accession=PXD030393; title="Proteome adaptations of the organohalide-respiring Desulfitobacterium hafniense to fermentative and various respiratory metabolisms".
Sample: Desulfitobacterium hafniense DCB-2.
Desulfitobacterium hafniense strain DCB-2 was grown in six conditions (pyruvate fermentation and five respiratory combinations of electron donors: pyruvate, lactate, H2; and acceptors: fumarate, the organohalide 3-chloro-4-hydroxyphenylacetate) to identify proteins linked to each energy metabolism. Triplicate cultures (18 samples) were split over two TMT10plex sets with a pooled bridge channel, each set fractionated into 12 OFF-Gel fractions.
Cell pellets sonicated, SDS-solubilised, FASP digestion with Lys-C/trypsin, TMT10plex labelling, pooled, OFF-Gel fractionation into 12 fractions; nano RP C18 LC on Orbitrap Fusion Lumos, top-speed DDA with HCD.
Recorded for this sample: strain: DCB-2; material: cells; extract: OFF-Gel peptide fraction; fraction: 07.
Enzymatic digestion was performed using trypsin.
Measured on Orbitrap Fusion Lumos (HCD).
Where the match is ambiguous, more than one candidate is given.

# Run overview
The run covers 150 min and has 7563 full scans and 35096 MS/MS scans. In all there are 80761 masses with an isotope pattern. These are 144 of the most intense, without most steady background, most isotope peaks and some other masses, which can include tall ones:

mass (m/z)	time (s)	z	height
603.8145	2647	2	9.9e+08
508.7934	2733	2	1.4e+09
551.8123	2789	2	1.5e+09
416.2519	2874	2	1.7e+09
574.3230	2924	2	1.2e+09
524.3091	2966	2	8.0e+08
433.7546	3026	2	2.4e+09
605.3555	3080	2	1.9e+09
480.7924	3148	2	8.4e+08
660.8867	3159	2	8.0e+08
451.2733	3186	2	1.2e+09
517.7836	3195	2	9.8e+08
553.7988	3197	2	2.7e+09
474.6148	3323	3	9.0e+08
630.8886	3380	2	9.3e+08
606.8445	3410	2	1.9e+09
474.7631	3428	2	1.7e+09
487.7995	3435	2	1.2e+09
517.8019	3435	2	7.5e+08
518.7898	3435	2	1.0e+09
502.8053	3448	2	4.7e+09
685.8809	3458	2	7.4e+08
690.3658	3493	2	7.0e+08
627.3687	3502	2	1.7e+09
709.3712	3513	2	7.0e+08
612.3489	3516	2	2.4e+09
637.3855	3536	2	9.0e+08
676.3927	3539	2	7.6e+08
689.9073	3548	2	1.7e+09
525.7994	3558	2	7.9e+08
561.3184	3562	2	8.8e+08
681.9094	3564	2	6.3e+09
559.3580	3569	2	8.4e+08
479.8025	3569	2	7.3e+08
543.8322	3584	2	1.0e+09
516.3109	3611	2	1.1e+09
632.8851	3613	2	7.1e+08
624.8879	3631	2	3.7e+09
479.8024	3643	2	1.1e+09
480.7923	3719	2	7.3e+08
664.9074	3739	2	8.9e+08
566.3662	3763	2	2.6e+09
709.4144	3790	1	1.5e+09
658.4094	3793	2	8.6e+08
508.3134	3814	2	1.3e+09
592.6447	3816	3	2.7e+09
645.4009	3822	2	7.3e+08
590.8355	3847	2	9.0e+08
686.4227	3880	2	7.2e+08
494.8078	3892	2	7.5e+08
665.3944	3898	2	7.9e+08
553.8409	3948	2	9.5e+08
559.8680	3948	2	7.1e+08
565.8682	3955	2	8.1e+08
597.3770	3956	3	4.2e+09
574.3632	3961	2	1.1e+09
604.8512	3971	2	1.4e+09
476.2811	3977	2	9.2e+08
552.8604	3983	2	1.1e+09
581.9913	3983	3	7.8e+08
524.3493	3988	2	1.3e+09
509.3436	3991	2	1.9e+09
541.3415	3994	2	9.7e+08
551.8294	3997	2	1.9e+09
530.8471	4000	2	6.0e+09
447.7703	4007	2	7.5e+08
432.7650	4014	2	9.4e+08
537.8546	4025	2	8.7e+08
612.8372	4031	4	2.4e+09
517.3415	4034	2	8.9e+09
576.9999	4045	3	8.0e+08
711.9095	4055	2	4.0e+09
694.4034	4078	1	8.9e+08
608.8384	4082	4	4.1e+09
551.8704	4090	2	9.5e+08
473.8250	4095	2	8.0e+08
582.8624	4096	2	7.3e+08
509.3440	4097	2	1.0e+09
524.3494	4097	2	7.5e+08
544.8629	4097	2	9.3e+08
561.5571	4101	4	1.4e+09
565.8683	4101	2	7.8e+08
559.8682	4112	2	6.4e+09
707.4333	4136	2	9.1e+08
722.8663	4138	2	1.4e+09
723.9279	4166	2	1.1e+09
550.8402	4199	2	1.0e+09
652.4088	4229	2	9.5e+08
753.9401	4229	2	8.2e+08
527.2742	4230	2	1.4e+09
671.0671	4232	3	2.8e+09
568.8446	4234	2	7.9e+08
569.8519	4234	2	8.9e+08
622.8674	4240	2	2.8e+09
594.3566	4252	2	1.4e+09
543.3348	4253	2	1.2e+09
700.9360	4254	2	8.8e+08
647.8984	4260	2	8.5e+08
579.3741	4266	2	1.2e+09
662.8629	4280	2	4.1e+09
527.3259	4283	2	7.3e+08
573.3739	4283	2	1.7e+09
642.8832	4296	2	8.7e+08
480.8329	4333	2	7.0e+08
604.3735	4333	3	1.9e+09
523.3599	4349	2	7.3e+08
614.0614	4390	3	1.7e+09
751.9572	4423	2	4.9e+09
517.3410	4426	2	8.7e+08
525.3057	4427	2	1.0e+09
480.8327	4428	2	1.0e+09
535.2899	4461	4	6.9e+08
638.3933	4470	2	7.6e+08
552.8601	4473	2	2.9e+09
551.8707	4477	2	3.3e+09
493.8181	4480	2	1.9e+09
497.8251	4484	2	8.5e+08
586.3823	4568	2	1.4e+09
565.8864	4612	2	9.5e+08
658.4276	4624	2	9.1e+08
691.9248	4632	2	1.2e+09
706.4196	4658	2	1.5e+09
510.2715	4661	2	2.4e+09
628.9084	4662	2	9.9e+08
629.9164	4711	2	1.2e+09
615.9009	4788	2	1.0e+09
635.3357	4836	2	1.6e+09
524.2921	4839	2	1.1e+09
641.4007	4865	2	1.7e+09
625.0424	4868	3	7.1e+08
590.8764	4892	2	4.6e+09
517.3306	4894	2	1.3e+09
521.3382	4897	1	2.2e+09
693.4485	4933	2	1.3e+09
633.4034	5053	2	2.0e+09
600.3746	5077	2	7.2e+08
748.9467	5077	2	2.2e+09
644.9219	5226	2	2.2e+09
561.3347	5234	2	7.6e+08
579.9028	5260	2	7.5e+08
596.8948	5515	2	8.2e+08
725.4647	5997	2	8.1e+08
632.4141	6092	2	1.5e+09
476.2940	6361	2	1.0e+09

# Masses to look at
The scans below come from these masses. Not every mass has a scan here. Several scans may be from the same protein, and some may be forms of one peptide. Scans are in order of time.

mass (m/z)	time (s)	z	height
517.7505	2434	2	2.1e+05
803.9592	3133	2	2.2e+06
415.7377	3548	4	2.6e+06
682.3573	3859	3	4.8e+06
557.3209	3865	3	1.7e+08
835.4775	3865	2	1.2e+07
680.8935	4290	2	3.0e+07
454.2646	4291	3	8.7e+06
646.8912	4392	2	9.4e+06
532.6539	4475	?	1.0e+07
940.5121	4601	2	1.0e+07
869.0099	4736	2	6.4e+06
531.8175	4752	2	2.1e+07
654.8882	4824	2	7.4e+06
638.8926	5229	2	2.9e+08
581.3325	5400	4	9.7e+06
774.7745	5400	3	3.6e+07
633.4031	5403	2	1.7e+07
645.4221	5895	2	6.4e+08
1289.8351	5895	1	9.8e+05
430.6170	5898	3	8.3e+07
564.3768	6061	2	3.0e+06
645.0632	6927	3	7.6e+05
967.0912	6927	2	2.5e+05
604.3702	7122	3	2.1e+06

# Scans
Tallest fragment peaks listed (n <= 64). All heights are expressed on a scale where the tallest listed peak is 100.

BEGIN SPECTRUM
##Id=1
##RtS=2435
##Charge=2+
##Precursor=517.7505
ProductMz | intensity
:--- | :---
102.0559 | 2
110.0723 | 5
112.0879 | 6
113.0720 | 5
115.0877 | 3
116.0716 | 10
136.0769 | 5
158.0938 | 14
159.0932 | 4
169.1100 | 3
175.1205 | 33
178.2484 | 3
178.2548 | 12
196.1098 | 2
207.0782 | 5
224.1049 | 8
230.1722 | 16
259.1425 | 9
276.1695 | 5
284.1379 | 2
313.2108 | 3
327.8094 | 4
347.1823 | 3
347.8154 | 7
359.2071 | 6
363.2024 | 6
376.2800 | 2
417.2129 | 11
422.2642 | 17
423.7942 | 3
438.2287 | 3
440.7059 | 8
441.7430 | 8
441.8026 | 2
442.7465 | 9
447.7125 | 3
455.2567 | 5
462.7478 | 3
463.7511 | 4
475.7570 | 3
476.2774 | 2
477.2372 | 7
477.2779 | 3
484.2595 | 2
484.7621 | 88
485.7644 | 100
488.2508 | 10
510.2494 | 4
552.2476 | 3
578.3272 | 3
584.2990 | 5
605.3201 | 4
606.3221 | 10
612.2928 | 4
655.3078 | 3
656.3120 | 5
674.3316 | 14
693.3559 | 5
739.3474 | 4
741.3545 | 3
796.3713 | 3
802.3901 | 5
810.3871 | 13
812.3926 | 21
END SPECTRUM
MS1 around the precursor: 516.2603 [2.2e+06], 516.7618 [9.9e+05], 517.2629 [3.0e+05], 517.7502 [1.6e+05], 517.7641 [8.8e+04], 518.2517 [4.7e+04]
Putative peptide: not identified

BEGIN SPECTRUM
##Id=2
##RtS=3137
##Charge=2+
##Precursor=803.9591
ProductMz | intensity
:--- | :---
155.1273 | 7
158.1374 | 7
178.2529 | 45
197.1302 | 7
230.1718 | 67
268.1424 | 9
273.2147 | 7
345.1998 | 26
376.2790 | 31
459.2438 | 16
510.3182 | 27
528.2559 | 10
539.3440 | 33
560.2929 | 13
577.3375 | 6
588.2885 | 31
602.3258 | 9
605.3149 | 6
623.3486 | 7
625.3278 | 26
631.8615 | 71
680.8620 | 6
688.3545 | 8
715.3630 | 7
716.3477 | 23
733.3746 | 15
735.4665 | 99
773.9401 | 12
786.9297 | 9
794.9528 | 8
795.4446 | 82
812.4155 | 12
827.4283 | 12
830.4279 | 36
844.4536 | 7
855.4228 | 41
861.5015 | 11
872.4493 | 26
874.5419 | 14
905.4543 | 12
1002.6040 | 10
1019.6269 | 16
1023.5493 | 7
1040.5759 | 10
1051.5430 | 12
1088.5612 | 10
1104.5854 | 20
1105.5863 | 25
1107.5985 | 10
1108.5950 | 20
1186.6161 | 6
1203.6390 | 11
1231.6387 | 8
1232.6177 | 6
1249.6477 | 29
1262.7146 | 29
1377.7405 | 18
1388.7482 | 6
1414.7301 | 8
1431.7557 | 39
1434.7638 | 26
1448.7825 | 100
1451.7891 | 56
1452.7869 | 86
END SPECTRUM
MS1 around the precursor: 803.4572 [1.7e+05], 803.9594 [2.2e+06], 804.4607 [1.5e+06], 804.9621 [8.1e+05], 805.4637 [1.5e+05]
Putative peptide: (tmt)-DNEQRPVYK(tmt) (very strong)
From: UspA domain protein (Dhaf_1164, B8G108)
Annotated peaks: 376.2790 y1+, 539.3440 y2+, 735.4665 y4+, 1019.6269 y6+, 510.3182 y6++, 1262.7146 y8+, 631.8615 y8++, 345.1998 b1+, 459.2438 b2+, 588.2885 b3+, 716.3477 b4+, 872.4493 b5+, 1231.6387 b8+, 874.5419 y5-NH3+, 1002.6040 y6-NH3+, 623.3486 y8-NH3++, 855.4228 b5-NH3+, 1051.5430 b7-NH3+, 560.2929 a3+, 688.3545 a4+, 844.4536 a5+, 1203.6390 a8+, 794.9528 p-H2O++, 795.4446 p-NH3++, 197.1302 int(PV), 528.2559 int(NEQR), 230.1718 intact tag

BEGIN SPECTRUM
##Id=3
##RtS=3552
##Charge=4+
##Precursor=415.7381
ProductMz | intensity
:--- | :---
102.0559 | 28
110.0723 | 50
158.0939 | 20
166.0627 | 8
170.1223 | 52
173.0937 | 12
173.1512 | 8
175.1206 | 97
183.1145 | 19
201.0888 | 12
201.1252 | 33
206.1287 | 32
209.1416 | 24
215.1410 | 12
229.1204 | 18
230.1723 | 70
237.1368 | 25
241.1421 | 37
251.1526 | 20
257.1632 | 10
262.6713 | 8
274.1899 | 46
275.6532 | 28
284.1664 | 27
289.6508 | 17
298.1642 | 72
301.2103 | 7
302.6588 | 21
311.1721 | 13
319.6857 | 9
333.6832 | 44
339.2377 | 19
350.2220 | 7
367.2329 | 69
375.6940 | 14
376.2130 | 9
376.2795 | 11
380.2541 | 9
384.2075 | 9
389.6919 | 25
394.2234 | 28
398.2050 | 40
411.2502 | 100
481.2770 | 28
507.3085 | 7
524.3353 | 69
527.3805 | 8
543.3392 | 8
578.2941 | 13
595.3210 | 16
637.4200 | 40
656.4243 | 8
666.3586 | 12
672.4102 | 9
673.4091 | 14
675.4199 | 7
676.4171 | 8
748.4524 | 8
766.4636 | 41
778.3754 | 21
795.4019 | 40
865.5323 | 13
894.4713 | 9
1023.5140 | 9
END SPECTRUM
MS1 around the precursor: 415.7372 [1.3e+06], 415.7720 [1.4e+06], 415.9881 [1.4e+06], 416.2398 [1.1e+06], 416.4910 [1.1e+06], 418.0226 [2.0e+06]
Putative peptide: no peptide assigned

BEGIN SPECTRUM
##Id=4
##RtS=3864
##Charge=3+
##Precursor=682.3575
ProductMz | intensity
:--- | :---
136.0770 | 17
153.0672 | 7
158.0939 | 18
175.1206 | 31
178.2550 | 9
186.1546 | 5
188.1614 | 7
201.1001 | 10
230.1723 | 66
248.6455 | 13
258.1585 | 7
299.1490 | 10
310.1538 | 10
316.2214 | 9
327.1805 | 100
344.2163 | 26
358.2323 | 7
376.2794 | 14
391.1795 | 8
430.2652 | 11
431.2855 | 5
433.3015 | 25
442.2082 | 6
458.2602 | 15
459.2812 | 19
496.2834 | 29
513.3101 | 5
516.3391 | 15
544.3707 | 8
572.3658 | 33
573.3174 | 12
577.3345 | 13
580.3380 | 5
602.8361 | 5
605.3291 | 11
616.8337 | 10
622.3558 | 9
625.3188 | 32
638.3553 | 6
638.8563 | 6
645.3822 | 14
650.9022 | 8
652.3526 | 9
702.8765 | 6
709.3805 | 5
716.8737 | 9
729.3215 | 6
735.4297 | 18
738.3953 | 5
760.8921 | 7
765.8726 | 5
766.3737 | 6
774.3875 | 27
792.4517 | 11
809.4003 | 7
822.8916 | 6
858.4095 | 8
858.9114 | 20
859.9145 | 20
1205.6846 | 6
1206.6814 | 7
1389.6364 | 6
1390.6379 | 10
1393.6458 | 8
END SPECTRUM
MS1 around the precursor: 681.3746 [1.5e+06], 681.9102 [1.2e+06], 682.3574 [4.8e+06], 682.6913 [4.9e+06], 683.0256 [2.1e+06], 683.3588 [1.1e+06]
Putative peptide: (tmt)-GATLYGTGGGGSQEM(ox)GK(tmt) (very strong)
From: DUF917 domain-containing protein (Dhaf_2201, B8FSM4)
Annotated peaks: 376.2794 y1+, 433.3015 y2+, 580.3380 y3+, 709.3805 y4+, 358.2323 b2+, 459.2812 b3+, 572.3658 b4+, 735.4297 b5+, 792.4517 b6+, 516.3391 y3-CH4SO+, 645.3822 y4-CH4SO+, 431.2855 a3+, 544.3707 a4+, 136.0770 Imm-Y, 230.1723 intact tag

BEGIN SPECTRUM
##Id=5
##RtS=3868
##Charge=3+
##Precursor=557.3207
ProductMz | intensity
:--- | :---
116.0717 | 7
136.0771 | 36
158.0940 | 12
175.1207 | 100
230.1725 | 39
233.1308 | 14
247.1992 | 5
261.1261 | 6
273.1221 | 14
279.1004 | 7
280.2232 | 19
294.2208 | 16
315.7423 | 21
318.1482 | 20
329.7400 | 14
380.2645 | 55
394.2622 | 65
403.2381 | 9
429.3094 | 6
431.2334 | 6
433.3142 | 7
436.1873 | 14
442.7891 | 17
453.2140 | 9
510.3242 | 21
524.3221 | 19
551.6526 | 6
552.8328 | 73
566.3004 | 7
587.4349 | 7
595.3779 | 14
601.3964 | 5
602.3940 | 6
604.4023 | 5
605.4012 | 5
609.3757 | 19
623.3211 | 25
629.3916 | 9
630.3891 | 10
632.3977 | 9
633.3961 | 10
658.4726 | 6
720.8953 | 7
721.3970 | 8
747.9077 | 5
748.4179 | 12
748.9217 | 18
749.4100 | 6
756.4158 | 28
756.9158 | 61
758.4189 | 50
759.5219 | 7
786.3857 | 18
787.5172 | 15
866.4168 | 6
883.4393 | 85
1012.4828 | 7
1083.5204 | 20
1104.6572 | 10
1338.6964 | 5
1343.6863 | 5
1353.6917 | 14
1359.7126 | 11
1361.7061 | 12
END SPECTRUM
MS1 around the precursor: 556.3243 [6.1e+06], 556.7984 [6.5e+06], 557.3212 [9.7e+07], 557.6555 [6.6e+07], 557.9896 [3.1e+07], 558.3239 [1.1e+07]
Putative peptide: (tmt)-K(tmt)AEPYGIYDR (very strong)
From: NADH-quinone oxidoreductase subunit D (nuoD, Q24UB8)
Annotated peaks: 175.1207 y1+, 453.2140 y3+, 566.3004 y4+, 623.3211 y5+, 786.3857 y6+, 883.4393 y7+, 1012.4828 y8+, 1083.5204 y9+, 587.4349 b1+, 294.2208 b1++, 658.4726 b2+, 329.7400 b2++, 787.5172 b3+, 394.2622 b3++, 442.7891 b4++, 524.3221 b5++, 1104.6572 b6+, 552.8328 b6++, 609.3757 b7++, 748.4179 b9++, 158.0940 y1-NH3+, 273.1221 y2-NH3+, 436.1873 y3-NH3+, 866.4168 y7-NH3+, 759.5219 a3+, 233.1308 int(PY-CO), 261.1261 int(PY), 279.1004 int(YD), 318.1482 int(PYG), 431.2334 int(PYGI), 136.0771 Imm-Y, 230.1725 intact tag, 748.9217 b9++ isotope

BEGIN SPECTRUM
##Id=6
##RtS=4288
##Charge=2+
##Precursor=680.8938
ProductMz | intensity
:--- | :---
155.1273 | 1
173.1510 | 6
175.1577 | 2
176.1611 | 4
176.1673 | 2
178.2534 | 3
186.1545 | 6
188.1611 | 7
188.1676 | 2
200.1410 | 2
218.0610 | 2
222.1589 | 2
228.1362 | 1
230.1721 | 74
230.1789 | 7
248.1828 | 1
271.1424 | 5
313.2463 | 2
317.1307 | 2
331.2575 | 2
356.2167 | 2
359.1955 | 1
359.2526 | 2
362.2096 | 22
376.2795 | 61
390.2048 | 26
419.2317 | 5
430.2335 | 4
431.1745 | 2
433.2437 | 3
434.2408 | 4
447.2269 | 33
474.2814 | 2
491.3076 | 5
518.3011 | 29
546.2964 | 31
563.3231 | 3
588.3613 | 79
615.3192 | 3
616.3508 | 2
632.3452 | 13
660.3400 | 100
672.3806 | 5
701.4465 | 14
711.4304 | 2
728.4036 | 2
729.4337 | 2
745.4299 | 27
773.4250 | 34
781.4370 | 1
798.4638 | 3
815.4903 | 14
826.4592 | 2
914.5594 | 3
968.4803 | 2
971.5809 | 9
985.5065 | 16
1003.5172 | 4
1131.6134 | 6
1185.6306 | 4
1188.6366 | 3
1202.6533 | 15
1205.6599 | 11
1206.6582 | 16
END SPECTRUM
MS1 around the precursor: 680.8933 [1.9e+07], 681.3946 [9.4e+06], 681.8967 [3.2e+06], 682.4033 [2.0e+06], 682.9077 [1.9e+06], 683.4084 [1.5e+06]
Putative peptide: (tmt)-C(cam)GVNLPDK(tmt) (very strong)
From: Large ribosomal subunit protein uL24 (rplX, Q250M1)
Annotated peaks: 376.2795 y1+, 491.3076 y2+, 588.3613 y3+, 701.4465 y4+, 815.4903 y5+, 914.5594 y6+, 971.5809 y7+, 390.2048 b1+, 447.2269 b2+, 546.2964 b3+, 660.3400 b4+, 773.4250 b5+, 985.5065 b7+, 359.2526 y1-NH3+, 474.2814 y2-NH3+, 798.4638 y5-NH3+, 968.4803 b7-NH3+, 362.2096 a1+, 419.2317 a2+, 518.3011 a3+, 632.3452 a4+, 745.4299 a5+, 672.3806 p-NH3++, 200.1410 int(NL-CO), 228.1362 int(NL), 271.1424 int(GVN), 230.1721 intact tag

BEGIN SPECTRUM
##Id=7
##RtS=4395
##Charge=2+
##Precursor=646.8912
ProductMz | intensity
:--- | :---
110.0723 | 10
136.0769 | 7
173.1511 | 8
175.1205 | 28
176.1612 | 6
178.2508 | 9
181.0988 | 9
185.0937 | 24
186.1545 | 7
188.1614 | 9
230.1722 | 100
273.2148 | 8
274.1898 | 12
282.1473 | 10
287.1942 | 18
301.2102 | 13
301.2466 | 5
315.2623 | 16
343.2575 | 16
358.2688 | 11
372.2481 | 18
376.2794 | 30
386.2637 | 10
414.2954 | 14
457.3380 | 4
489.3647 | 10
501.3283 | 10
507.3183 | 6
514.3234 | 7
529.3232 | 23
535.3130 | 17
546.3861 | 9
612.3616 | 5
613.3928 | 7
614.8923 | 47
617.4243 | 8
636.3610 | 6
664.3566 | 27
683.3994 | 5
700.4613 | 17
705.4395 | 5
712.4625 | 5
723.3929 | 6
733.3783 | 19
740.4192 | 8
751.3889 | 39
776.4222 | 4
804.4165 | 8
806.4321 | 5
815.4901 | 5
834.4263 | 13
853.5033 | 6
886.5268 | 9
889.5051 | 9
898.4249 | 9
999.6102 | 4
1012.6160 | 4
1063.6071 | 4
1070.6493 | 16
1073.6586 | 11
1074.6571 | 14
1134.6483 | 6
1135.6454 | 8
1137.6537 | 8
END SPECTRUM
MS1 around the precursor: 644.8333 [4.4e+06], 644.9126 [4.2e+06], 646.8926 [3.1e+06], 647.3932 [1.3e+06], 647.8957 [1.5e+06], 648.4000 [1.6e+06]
Putative peptide: (tmt)-LADM(ox)AGLK(tmt) (strong)
Annotated peaks: 376.2794 y1+, 489.3647 y2+, 546.3861 y3+, 617.4243 y4+, 343.2575 b1+, 414.2954 b2+, 529.3232 b3+, 804.4165 b6+, 358.2688 y1-H2O+, 700.4613 y5-CH4SO+, 815.4901 y6-CH4SO+, 886.5268 y7-CH4SO+, 612.3616 b4-CH4SO+, 683.3994 b5-CH4SO+, 740.4192 b6-CH4SO+, 853.5033 b7-CH4SO+, 315.2623 a1+, 501.3283 a3+, 776.4222 a6+, 614.8923 p-CH4SO++, 230.1722 intact tag

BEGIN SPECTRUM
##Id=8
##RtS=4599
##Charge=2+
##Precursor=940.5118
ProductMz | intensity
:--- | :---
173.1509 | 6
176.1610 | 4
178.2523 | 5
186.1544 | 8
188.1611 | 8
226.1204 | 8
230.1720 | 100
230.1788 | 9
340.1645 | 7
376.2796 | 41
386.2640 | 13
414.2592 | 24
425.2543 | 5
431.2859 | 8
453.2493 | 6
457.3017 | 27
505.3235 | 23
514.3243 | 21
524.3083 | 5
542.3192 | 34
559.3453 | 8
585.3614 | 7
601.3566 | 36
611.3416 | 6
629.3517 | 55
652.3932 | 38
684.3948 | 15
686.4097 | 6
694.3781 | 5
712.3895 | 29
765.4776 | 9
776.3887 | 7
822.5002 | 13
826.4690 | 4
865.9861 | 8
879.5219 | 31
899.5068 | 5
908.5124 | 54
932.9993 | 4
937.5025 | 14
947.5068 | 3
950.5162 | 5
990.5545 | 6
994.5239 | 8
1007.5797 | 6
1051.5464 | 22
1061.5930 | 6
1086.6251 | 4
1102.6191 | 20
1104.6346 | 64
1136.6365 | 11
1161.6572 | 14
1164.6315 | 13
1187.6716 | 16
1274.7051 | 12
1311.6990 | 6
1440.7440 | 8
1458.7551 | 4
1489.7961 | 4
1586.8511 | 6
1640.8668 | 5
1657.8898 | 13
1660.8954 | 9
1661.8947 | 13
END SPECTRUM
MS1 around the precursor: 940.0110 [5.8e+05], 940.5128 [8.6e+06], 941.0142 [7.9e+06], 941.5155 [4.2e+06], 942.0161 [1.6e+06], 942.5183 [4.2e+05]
Putative peptide: (tmt)-PSQSM(ox)PQGGIFEK(tmt) (very strong)
From: Large ribosomal subunit protein uL24 (rplX, Q250M1)
Annotated peaks: 376.2796 y1+, 505.3235 y2+, 652.3932 y3+, 765.4776 y4+, 822.5002 y5+, 879.5219 y6+, 1007.5797 y7+, 1104.6346 y8+, 414.2592 b2+, 542.3192 b3+, 629.3517 b4+, 776.3887 b5+, 990.5545 y7-NH3+, 1086.6251 y8-H2O+, 1187.6716 y9-CH4SO+, 1274.7051 y10-CH4SO+, 1489.7961 y12-CH4SO+, 524.3083 b3-H2O+, 611.3416 b4-H2O+, 712.3895 b5-CH4SO+, 937.5025 b7-CH4SO+, 994.5239 b8-CH4SO+, 1051.5464 b9-CH4SO+, 1164.6315 b10-CH4SO+, 1311.6990 b11-CH4SO+, 1440.7440 b12-CH4SO+, 386.2640 a2+, 514.3243 a3+, 601.3566 a4+, 908.5124 p-CH4SO++, 226.1204 int(PQ), 340.1645 int(PQGG), 453.2493 int(PQGGI), 230.1720 intact tag

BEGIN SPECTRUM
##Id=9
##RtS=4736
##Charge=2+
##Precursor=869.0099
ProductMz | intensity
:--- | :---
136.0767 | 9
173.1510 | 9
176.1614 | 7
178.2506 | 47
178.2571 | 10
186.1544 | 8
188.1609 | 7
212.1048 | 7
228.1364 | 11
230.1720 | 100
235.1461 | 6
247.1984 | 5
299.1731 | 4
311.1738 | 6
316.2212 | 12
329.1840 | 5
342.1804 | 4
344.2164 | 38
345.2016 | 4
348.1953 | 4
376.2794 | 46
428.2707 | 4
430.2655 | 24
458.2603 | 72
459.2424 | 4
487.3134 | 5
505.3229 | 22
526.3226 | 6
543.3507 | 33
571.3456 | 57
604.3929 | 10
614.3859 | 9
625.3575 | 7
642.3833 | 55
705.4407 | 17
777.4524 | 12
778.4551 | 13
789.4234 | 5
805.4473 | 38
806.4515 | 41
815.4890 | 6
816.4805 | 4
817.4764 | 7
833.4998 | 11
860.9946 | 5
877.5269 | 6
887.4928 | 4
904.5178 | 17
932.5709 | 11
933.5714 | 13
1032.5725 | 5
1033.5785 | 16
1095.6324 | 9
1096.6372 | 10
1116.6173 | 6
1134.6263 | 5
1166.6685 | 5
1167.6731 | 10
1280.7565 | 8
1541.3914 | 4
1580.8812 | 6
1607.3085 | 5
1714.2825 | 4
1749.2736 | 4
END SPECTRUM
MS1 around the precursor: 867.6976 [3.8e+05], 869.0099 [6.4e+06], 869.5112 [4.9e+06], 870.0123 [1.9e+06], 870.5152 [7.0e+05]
Putative peptide: (tmt)-NNLAYVQTVEK(tmt) (very strong)
From: NADH-quinone oxidoreductase subunit D (nuoD, Q24UB8)
Annotated peaks: 376.2794 y1+, 505.3229 y2+, 604.3929 y3+, 705.4407 y4+, 833.4998 y5+, 932.5709 y6+, 1095.6324 y7+, 1166.6685 y8+, 344.2164 b1+, 458.2603 b2+, 571.3456 b3+, 642.3833 b4+, 805.4473 b5+, 904.5178 b6+, 1032.5725 b7+, 487.3134 y2-H2O+, 815.4890 y5-H2O+, 816.4805 y5-NH3+, 625.3575 b4-NH3+, 887.4928 b6-NH3+, 316.2212 a1+, 430.2655 a2+, 543.3507 a3+, 614.3859 a4+, 777.4524 a5+, 228.1364 int(NL), 299.1731 int(NLA), 311.1738 int(VQT-H2O), 329.1840 int(VQT), 348.1953 int(LAY), 136.0767 Imm-Y, 230.1720 intact tag, 933.5714 y6+ isotope, 1096.6372 y7+ isotope

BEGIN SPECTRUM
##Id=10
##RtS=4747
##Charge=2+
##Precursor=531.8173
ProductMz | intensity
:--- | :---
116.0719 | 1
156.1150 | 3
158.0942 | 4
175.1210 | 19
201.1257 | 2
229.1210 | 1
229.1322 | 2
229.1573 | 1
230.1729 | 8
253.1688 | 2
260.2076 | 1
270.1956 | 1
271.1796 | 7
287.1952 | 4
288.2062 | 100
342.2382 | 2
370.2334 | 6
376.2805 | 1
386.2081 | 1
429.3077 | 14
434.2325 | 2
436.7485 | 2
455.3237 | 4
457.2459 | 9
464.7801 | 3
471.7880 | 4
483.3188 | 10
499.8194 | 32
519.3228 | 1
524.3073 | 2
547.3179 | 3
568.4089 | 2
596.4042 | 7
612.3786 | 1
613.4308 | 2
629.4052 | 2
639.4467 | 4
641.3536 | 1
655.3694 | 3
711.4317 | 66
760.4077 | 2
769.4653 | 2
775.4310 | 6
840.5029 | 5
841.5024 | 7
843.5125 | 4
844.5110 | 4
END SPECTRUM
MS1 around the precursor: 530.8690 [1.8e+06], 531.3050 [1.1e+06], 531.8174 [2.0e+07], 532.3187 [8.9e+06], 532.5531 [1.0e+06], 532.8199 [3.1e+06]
Putative peptide: (tmt)-GM(ox)ILDLR (very strong)
From: Carboxyl-terminal protease (Dhaf_4739, B8FYY2)
Annotated peaks: 175.1210 y1+, 288.2062 y2+, 629.4052 y5+, 287.1952 b1+, 434.2325 b2+, 547.3179 b3+, 775.4310 b5+, 158.0942 y1-NH3+, 270.1956 y2-H2O+, 271.1796 y2-NH3+, 386.2081 y3-NH3+, 612.3786 y5-NH3+, 370.2334 b2-CH4SO+, 483.3188 b3-CH4SO+, 596.4042 b4-CH4SO+, 711.4317 b5-CH4SO+, 519.3228 a3+, 499.8194 p-CH4SO++, 201.1257 int(LD-CO), 229.1210 int(LD), 230.1729 intact tag

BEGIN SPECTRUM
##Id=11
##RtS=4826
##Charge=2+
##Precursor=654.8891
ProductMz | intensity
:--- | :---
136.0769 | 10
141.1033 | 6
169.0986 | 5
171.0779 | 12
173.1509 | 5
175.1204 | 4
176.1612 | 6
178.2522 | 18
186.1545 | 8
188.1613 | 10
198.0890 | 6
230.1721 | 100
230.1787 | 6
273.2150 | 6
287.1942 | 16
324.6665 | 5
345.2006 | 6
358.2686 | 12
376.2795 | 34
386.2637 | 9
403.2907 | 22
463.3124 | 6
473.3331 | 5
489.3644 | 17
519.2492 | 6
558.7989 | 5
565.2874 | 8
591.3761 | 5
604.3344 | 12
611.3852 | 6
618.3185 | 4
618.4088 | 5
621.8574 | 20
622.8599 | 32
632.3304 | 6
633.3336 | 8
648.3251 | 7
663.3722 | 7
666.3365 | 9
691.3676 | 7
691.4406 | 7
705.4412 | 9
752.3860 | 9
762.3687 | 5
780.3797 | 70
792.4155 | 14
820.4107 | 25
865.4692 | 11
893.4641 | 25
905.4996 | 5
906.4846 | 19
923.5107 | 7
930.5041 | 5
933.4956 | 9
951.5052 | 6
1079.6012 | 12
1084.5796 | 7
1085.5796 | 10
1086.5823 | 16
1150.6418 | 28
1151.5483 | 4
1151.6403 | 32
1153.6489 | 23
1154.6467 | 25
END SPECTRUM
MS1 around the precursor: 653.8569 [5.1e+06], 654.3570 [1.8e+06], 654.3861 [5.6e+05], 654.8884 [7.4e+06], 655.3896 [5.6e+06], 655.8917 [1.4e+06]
Putative peptide: (tmt)-GVW(diox)SELK(tmt) (strong)
From: Protein translocase subunit SecE (secE, B8G1U8)
Annotated peaks: 376.2795 y1+, 489.3644 y2+, 618.4088 y3+, 705.4412 y4+, 923.5107 y5+, 287.1942 b1+, 386.2637 b2+, 604.3344 b3+, 691.3676 b4+, 820.4107 b5+, 933.4956 b6+, 905.4996 y5-H2O+, 906.4846 y5-NH3+, 358.2686 a2+, 663.3722 a4+, 792.4155 a5+, 230.1721 intact tag

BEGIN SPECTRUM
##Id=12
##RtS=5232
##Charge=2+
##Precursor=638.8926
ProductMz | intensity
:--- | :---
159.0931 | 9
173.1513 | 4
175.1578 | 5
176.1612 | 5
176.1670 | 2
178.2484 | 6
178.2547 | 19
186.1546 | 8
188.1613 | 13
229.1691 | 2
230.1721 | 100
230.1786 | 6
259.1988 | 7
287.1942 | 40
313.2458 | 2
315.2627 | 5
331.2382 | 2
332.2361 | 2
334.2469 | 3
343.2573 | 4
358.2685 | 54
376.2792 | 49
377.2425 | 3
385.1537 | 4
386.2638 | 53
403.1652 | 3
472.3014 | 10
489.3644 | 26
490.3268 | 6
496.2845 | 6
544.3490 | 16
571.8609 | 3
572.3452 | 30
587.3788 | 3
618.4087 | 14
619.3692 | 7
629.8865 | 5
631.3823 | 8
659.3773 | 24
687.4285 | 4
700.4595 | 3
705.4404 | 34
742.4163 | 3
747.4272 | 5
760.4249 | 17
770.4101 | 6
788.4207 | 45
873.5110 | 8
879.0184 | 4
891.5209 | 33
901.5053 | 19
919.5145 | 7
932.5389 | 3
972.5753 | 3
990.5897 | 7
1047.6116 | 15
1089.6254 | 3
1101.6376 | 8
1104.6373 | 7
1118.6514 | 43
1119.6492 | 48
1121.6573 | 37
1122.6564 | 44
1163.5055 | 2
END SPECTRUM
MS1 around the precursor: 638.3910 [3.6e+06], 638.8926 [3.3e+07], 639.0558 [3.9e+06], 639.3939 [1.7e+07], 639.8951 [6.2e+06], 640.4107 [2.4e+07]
Against scan 11, this peptide measures about 31.99 Da lighter. The peaks in common include that scan's b1+, b2+, y1+, y2+, y3+ and y4+. Shifted by that mass: that scan's b3+ to 572.3452, b4+ to 659.3773, b5+ to 788.4207, b6+ to 901.5053, y5+ to 891.5209.
Putative peptide: (tmt)-GVWSELK(tmt) (very strong)
From: Protein translocase subunit SecE (secE, B8G1U8)
Annotated peaks: 376.2792 y1+, 489.3644 y2+, 618.4087 y3+, 705.4404 y4+, 891.5209 y5+, 990.5897 y6+, 287.1942 b1+, 386.2638 b2+, 572.3452 b3+, 659.3773 b4+, 788.4207 b5+, 901.5053 b6+, 687.4285 y4-H2O+, 873.5110 y5-H2O+, 972.5753 y6-H2O+, 770.4101 b5-H2O+, 259.1988 a1+, 358.2685 a2+, 544.3490 a3+, 631.3823 a4+, 760.4249 a5+, 629.8865 p-H2O++, 385.1537 int(WSE-H2O), 403.1652 int(WSE), 159.0931 Imm-W, 230.1721 intact tag

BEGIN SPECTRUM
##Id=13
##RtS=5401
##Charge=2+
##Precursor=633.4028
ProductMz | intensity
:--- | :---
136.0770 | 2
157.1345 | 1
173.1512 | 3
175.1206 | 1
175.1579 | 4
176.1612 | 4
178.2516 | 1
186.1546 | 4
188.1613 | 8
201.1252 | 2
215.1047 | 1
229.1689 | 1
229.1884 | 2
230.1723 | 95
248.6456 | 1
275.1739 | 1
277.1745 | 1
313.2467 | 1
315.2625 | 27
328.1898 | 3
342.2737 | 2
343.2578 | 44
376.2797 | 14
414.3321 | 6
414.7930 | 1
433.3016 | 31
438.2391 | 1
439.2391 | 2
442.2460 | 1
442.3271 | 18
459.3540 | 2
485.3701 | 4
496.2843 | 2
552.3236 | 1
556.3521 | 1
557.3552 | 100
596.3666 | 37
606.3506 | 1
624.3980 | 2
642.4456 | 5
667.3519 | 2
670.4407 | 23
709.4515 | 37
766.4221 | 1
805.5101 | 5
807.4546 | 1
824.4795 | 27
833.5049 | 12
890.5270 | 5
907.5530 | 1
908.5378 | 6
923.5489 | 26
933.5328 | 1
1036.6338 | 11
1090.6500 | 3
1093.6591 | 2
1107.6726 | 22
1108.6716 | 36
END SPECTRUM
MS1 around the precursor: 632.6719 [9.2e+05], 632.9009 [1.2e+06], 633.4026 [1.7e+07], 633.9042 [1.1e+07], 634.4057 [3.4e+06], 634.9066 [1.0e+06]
Putative peptide: (tmt)-LVDIYGK(tmt) (very strong)
From: RNA-binding protein (Dhaf_1331, B8G269)
Annotated peaks: 376.2797 y1+, 433.3016 y2+, 596.3666 y3+, 709.4515 y4+, 824.4795 y5+, 923.5489 y6+, 343.2578 b1+, 442.3271 b2+, 557.3552 b3+, 670.4407 b4+, 833.5049 b5+, 890.5270 b6+, 807.4546 y5-NH3+, 315.2625 a1+, 414.3321 a2+, 642.4456 a4+, 805.5101 a5+, 624.3980 p-H2O++, 215.1047 int(VD), 328.1898 int(VDI), 136.0770 Imm-Y, 230.1723 intact tag

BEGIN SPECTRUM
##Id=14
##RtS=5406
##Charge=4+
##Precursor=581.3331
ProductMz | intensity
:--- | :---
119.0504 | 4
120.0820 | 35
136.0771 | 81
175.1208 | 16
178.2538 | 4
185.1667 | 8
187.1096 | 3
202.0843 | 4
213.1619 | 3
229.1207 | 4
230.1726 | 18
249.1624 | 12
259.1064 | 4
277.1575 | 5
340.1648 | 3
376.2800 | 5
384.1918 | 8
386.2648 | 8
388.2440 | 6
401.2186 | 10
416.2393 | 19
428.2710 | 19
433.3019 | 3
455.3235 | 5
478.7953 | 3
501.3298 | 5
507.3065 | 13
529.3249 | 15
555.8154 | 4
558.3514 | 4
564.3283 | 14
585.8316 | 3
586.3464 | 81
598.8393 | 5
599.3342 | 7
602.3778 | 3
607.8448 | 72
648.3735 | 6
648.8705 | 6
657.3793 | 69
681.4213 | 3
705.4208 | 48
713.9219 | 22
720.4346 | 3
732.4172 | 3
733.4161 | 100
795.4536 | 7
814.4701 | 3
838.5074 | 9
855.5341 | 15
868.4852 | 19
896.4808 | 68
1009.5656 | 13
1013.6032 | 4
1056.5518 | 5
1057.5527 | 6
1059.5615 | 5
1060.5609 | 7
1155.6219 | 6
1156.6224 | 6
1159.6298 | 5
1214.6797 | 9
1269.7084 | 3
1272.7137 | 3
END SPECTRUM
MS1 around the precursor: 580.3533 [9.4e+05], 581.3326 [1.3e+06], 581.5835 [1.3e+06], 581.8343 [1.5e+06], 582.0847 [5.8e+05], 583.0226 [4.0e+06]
Putative peptide: (tmt)-GELGFYIVSNGTPK(tmt)PER (very strong)
From: NADH-quinone oxidoreductase subunit D (nuoD, Q24UB8)
Annotated peaks: 175.1208 y1+, 401.2186 y3+, 855.5341 y5+, 428.2710 y5++, 478.7953 y6++, 1013.6032 y7+, 507.3065 y7++, 564.3283 y8++, 1214.6797 y9+, 607.8448 y9++, 657.3793 y10++, 713.9219 y11++, 795.4536 y12++, 416.2393 b2+, 529.3249 b3+, 586.3464 b4+, 733.4161 b5+, 896.4808 b6+, 1009.5656 b7+, 384.1918 y3-NH3+, 838.5074 y5-NH3+, 555.8154 y8-NH3++, 598.8393 y9-H2O++, 599.3342 y9-NH3++, 648.3735 y10-H2O++, 648.8705 y10-NH3++, 388.2440 a2+, 501.3298 a3+, 558.3514 a4+, 705.4208 a5+, 868.4852 a6+, 185.1667 int(IV-CO), 187.1096 int(VS), 202.0843 int(SN), 213.1619 int(IV), 249.1624 int(YI-CO), 259.1064 int(SNG), 277.1575 int(YI), 455.3235 int(PK(tmt)), 681.4213 int(PK(tmt)PE), 120.0820 Imm-F, 136.0771 Imm-Y, 230.1726 intact tag

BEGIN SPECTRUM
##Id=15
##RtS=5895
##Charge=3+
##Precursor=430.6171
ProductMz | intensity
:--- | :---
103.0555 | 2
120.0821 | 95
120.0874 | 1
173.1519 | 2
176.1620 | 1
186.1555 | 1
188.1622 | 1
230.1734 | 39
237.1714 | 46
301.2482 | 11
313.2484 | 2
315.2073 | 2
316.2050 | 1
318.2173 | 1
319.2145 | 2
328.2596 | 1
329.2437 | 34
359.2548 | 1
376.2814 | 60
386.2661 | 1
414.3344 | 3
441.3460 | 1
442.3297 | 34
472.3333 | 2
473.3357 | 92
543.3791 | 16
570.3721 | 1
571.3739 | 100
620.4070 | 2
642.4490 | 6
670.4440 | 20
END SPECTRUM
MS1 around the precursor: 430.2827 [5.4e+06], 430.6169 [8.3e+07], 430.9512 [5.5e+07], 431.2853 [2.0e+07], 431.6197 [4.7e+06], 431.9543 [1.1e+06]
Putative peptide: (tmt)-VLEVFPK(tmt) (very strong)
From: Large ribosomal subunit protein uL24 (rplX, Q250M1)
Annotated peaks: 376.2814 y1+, 473.3357 y2+, 237.1714 y2++, 620.4070 y3+, 329.2437 b1+, 442.3297 b2+, 571.3739 b3+, 670.4440 b4+, 359.2548 y1-NH3+, 301.2482 a1+, 414.3344 a2+, 543.3791 a3+, 642.4490 a4+, 120.0821 Imm-F, 230.1734 intact tag

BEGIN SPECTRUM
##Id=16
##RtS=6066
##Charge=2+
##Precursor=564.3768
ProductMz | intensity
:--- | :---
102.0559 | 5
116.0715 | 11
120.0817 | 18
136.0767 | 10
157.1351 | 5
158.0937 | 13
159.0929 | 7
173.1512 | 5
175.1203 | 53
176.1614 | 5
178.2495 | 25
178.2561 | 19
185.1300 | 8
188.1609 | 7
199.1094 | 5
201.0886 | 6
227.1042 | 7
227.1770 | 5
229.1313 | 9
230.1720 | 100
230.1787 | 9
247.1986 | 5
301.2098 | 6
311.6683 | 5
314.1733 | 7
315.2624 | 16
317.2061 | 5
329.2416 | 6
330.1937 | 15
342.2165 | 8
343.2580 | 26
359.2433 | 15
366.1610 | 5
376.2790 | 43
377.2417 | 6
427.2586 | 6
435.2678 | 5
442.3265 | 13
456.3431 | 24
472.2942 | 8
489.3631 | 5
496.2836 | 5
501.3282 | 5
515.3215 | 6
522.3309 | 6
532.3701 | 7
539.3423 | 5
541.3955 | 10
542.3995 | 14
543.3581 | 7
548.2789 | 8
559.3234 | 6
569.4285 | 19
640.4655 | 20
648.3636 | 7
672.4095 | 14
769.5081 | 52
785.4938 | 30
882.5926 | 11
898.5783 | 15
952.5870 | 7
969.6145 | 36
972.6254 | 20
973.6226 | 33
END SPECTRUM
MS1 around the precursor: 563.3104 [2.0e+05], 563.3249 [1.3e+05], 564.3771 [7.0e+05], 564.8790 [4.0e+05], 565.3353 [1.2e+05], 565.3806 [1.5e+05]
Putative peptide: (tmt)-IILAELAR (strong); or (tmt)-ILIAELAR (very weak)
The I/L forms fit the peaks equally well.
From: NADH-quinone oxidoreductase subunit D (nuoD, Q24UB8) (or a close relative)
Annotated peaks, taking the likeliest candidate: 175.1203 y1+, 359.2433 y3+, 559.3234 y5+, 672.4095 y6+, 785.4938 y7+, 343.2580 b1+, 456.3431 b2+, 569.4285 b3+, 640.4655 b4+, 769.5081 b5+, 882.5926 b6+, 158.0937 y1-NH3+, 229.1313 y2-NH3+, 342.2165 y3-NH3+, 315.2624 a1+, 314.1733 int(LAE), 427.2586 int(ILAE), 102.0559 Imm-E, 230.1720 intact tag

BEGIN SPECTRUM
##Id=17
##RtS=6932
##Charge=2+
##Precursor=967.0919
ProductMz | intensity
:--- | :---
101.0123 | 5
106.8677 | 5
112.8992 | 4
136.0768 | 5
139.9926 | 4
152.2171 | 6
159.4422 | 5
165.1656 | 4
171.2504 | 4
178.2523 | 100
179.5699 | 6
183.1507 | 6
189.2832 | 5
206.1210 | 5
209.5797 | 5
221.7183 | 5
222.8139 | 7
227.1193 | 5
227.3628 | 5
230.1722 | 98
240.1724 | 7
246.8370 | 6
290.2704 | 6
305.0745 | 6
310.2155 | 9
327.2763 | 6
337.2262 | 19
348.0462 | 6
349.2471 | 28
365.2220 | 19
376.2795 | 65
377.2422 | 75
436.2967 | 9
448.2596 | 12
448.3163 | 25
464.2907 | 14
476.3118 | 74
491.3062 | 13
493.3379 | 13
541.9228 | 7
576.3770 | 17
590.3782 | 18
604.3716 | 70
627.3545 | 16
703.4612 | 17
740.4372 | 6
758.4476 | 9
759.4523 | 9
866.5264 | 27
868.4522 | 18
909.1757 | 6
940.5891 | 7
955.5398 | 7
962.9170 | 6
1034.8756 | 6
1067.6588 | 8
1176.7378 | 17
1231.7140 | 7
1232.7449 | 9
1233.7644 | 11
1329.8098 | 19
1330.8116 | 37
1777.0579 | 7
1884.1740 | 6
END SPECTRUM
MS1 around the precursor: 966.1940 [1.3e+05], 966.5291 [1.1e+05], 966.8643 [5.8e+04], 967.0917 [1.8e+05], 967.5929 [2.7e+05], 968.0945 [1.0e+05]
Putative peptide: (tmt)-FVQPGPIVYIVDK(tmt) (very strong)
From: Carboxyl-terminal protease (Dhaf_4739, B8FYY2)
Annotated peaks: 376.2795 y1+, 491.3062 y2+, 590.3782 y3+, 703.4612 y4+, 866.5264 y5+, 1329.8098 y10+, 377.2422 b1+, 476.3118 b2+, 604.3716 b3+, 758.4476 b5+, 1067.6588 b8+, 740.4372 b5-H2O+, 349.2471 a1+, 448.3163 a2+, 576.3770 a3+, 310.2155 int(PIV), 365.2220 int(PGPI), 464.2907 int(PGPIV), 627.3545 int(PGPIVY), 136.0768 Imm-Y, 230.1722 intact tag

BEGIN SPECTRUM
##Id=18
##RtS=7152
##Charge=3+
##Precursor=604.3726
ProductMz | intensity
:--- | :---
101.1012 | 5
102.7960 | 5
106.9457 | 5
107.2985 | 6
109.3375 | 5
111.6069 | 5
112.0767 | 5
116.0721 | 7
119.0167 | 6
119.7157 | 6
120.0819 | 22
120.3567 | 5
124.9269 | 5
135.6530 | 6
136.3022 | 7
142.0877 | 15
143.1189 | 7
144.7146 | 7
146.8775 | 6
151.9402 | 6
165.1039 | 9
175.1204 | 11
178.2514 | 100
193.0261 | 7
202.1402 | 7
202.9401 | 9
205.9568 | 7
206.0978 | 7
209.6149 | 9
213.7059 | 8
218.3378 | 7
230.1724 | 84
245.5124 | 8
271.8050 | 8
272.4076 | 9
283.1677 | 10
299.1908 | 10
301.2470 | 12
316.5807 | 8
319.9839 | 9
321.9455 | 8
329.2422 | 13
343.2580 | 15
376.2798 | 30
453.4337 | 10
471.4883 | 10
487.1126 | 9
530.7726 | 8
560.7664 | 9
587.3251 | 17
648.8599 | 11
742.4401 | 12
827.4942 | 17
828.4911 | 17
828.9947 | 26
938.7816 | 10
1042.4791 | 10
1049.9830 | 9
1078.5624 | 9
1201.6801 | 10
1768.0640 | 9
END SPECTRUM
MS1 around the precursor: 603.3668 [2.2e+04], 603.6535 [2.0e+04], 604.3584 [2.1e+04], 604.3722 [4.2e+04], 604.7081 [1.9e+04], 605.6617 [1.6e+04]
Putative peptide: not identified

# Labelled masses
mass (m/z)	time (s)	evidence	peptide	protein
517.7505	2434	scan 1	not assigned	-
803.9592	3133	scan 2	(tmt)-DNEQRPVYK(tmt)	UspA domain protein (B8G108)
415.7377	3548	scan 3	not assigned	-
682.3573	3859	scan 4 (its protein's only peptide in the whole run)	(tmt)-GATLYGTGGGGSQEM(ox)GK(tmt)	DUF917 domain-containing protein (B8FSM4) (rests on one peptide)
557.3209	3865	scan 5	(tmt)-K(tmt)AEPYGIYDR	nuoD
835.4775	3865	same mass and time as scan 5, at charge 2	(tmt)-K(tmt)AEPYGIYDR	nuoD
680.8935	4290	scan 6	(tmt)-C(cam)GVNLPDK(tmt)	rplX
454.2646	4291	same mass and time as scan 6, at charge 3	(tmt)-C(cam)GVNLPDK(tmt)	rplX
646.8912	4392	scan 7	(tmt)-LADM(ox)AGLK(tmt)	-
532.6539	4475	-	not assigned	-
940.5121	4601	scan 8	(tmt)-PSQSM(ox)PQGGIFEK(tmt)	rplX
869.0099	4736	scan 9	(tmt)-NNLAYVQTVEK(tmt)	nuoD
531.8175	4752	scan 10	(tmt)-GM(ox)ILDLR	Carboxyl-terminal protease (B8FYY2)
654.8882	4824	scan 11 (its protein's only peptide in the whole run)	(tmt)-GVW(diox)SELK(tmt)	secE (rests on one peptide)
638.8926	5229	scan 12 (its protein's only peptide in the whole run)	(tmt)-GVWSELK(tmt)	secE (rests on one peptide)
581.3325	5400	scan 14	(tmt)-GELGFYIVSNGTPK(tmt)PER	nuoD
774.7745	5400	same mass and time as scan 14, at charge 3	(tmt)-GELGFYIVSNGTPK(tmt)PER	nuoD
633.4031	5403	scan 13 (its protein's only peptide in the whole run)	(tmt)-LVDIYGK(tmt)	RNA-binding protein (B8G269) (rests on one peptide)
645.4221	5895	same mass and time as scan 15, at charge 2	(tmt)-VLEVFPK(tmt)	rplX
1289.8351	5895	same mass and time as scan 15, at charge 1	(tmt)-VLEVFPK(tmt)	rplX
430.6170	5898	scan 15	(tmt)-VLEVFPK(tmt)	rplX
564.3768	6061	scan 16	(tmt)-IILAELAR	nuoD (or a close relative)
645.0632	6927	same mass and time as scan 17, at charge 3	(tmt)-FVQPGPIVYIVDK(tmt)	Carboxyl-terminal protease (B8FYY2)
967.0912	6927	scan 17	(tmt)-FVQPGPIVYIVDK(tmt)	Carboxyl-terminal protease (B8FYY2)
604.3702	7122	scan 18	not assigned	-

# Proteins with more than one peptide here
- Scans 5, 9, 14 and 16: 4 peptides of NADH-quinone oxidoreductase subunit D (nuoD, Q24UB8). These scans cover residues 79-89, 104-111, 236-245 and 312-328 of its 370 residues. 1 of the peptides could also come from a close relative.
- Scans 6, 8 and 15: 3 peptides of Large ribosomal subunit protein uL24 (rplX, Q250M1). These scans cover residues 30-36, 54-66 and 104-111 of its 112 residues.
- Scans 10 and 17: 2 peptides of Carboxyl-terminal protease (Dhaf_4739, B8FYY2). These scans cover residues 233-239 and 256-268 of its 395 residues.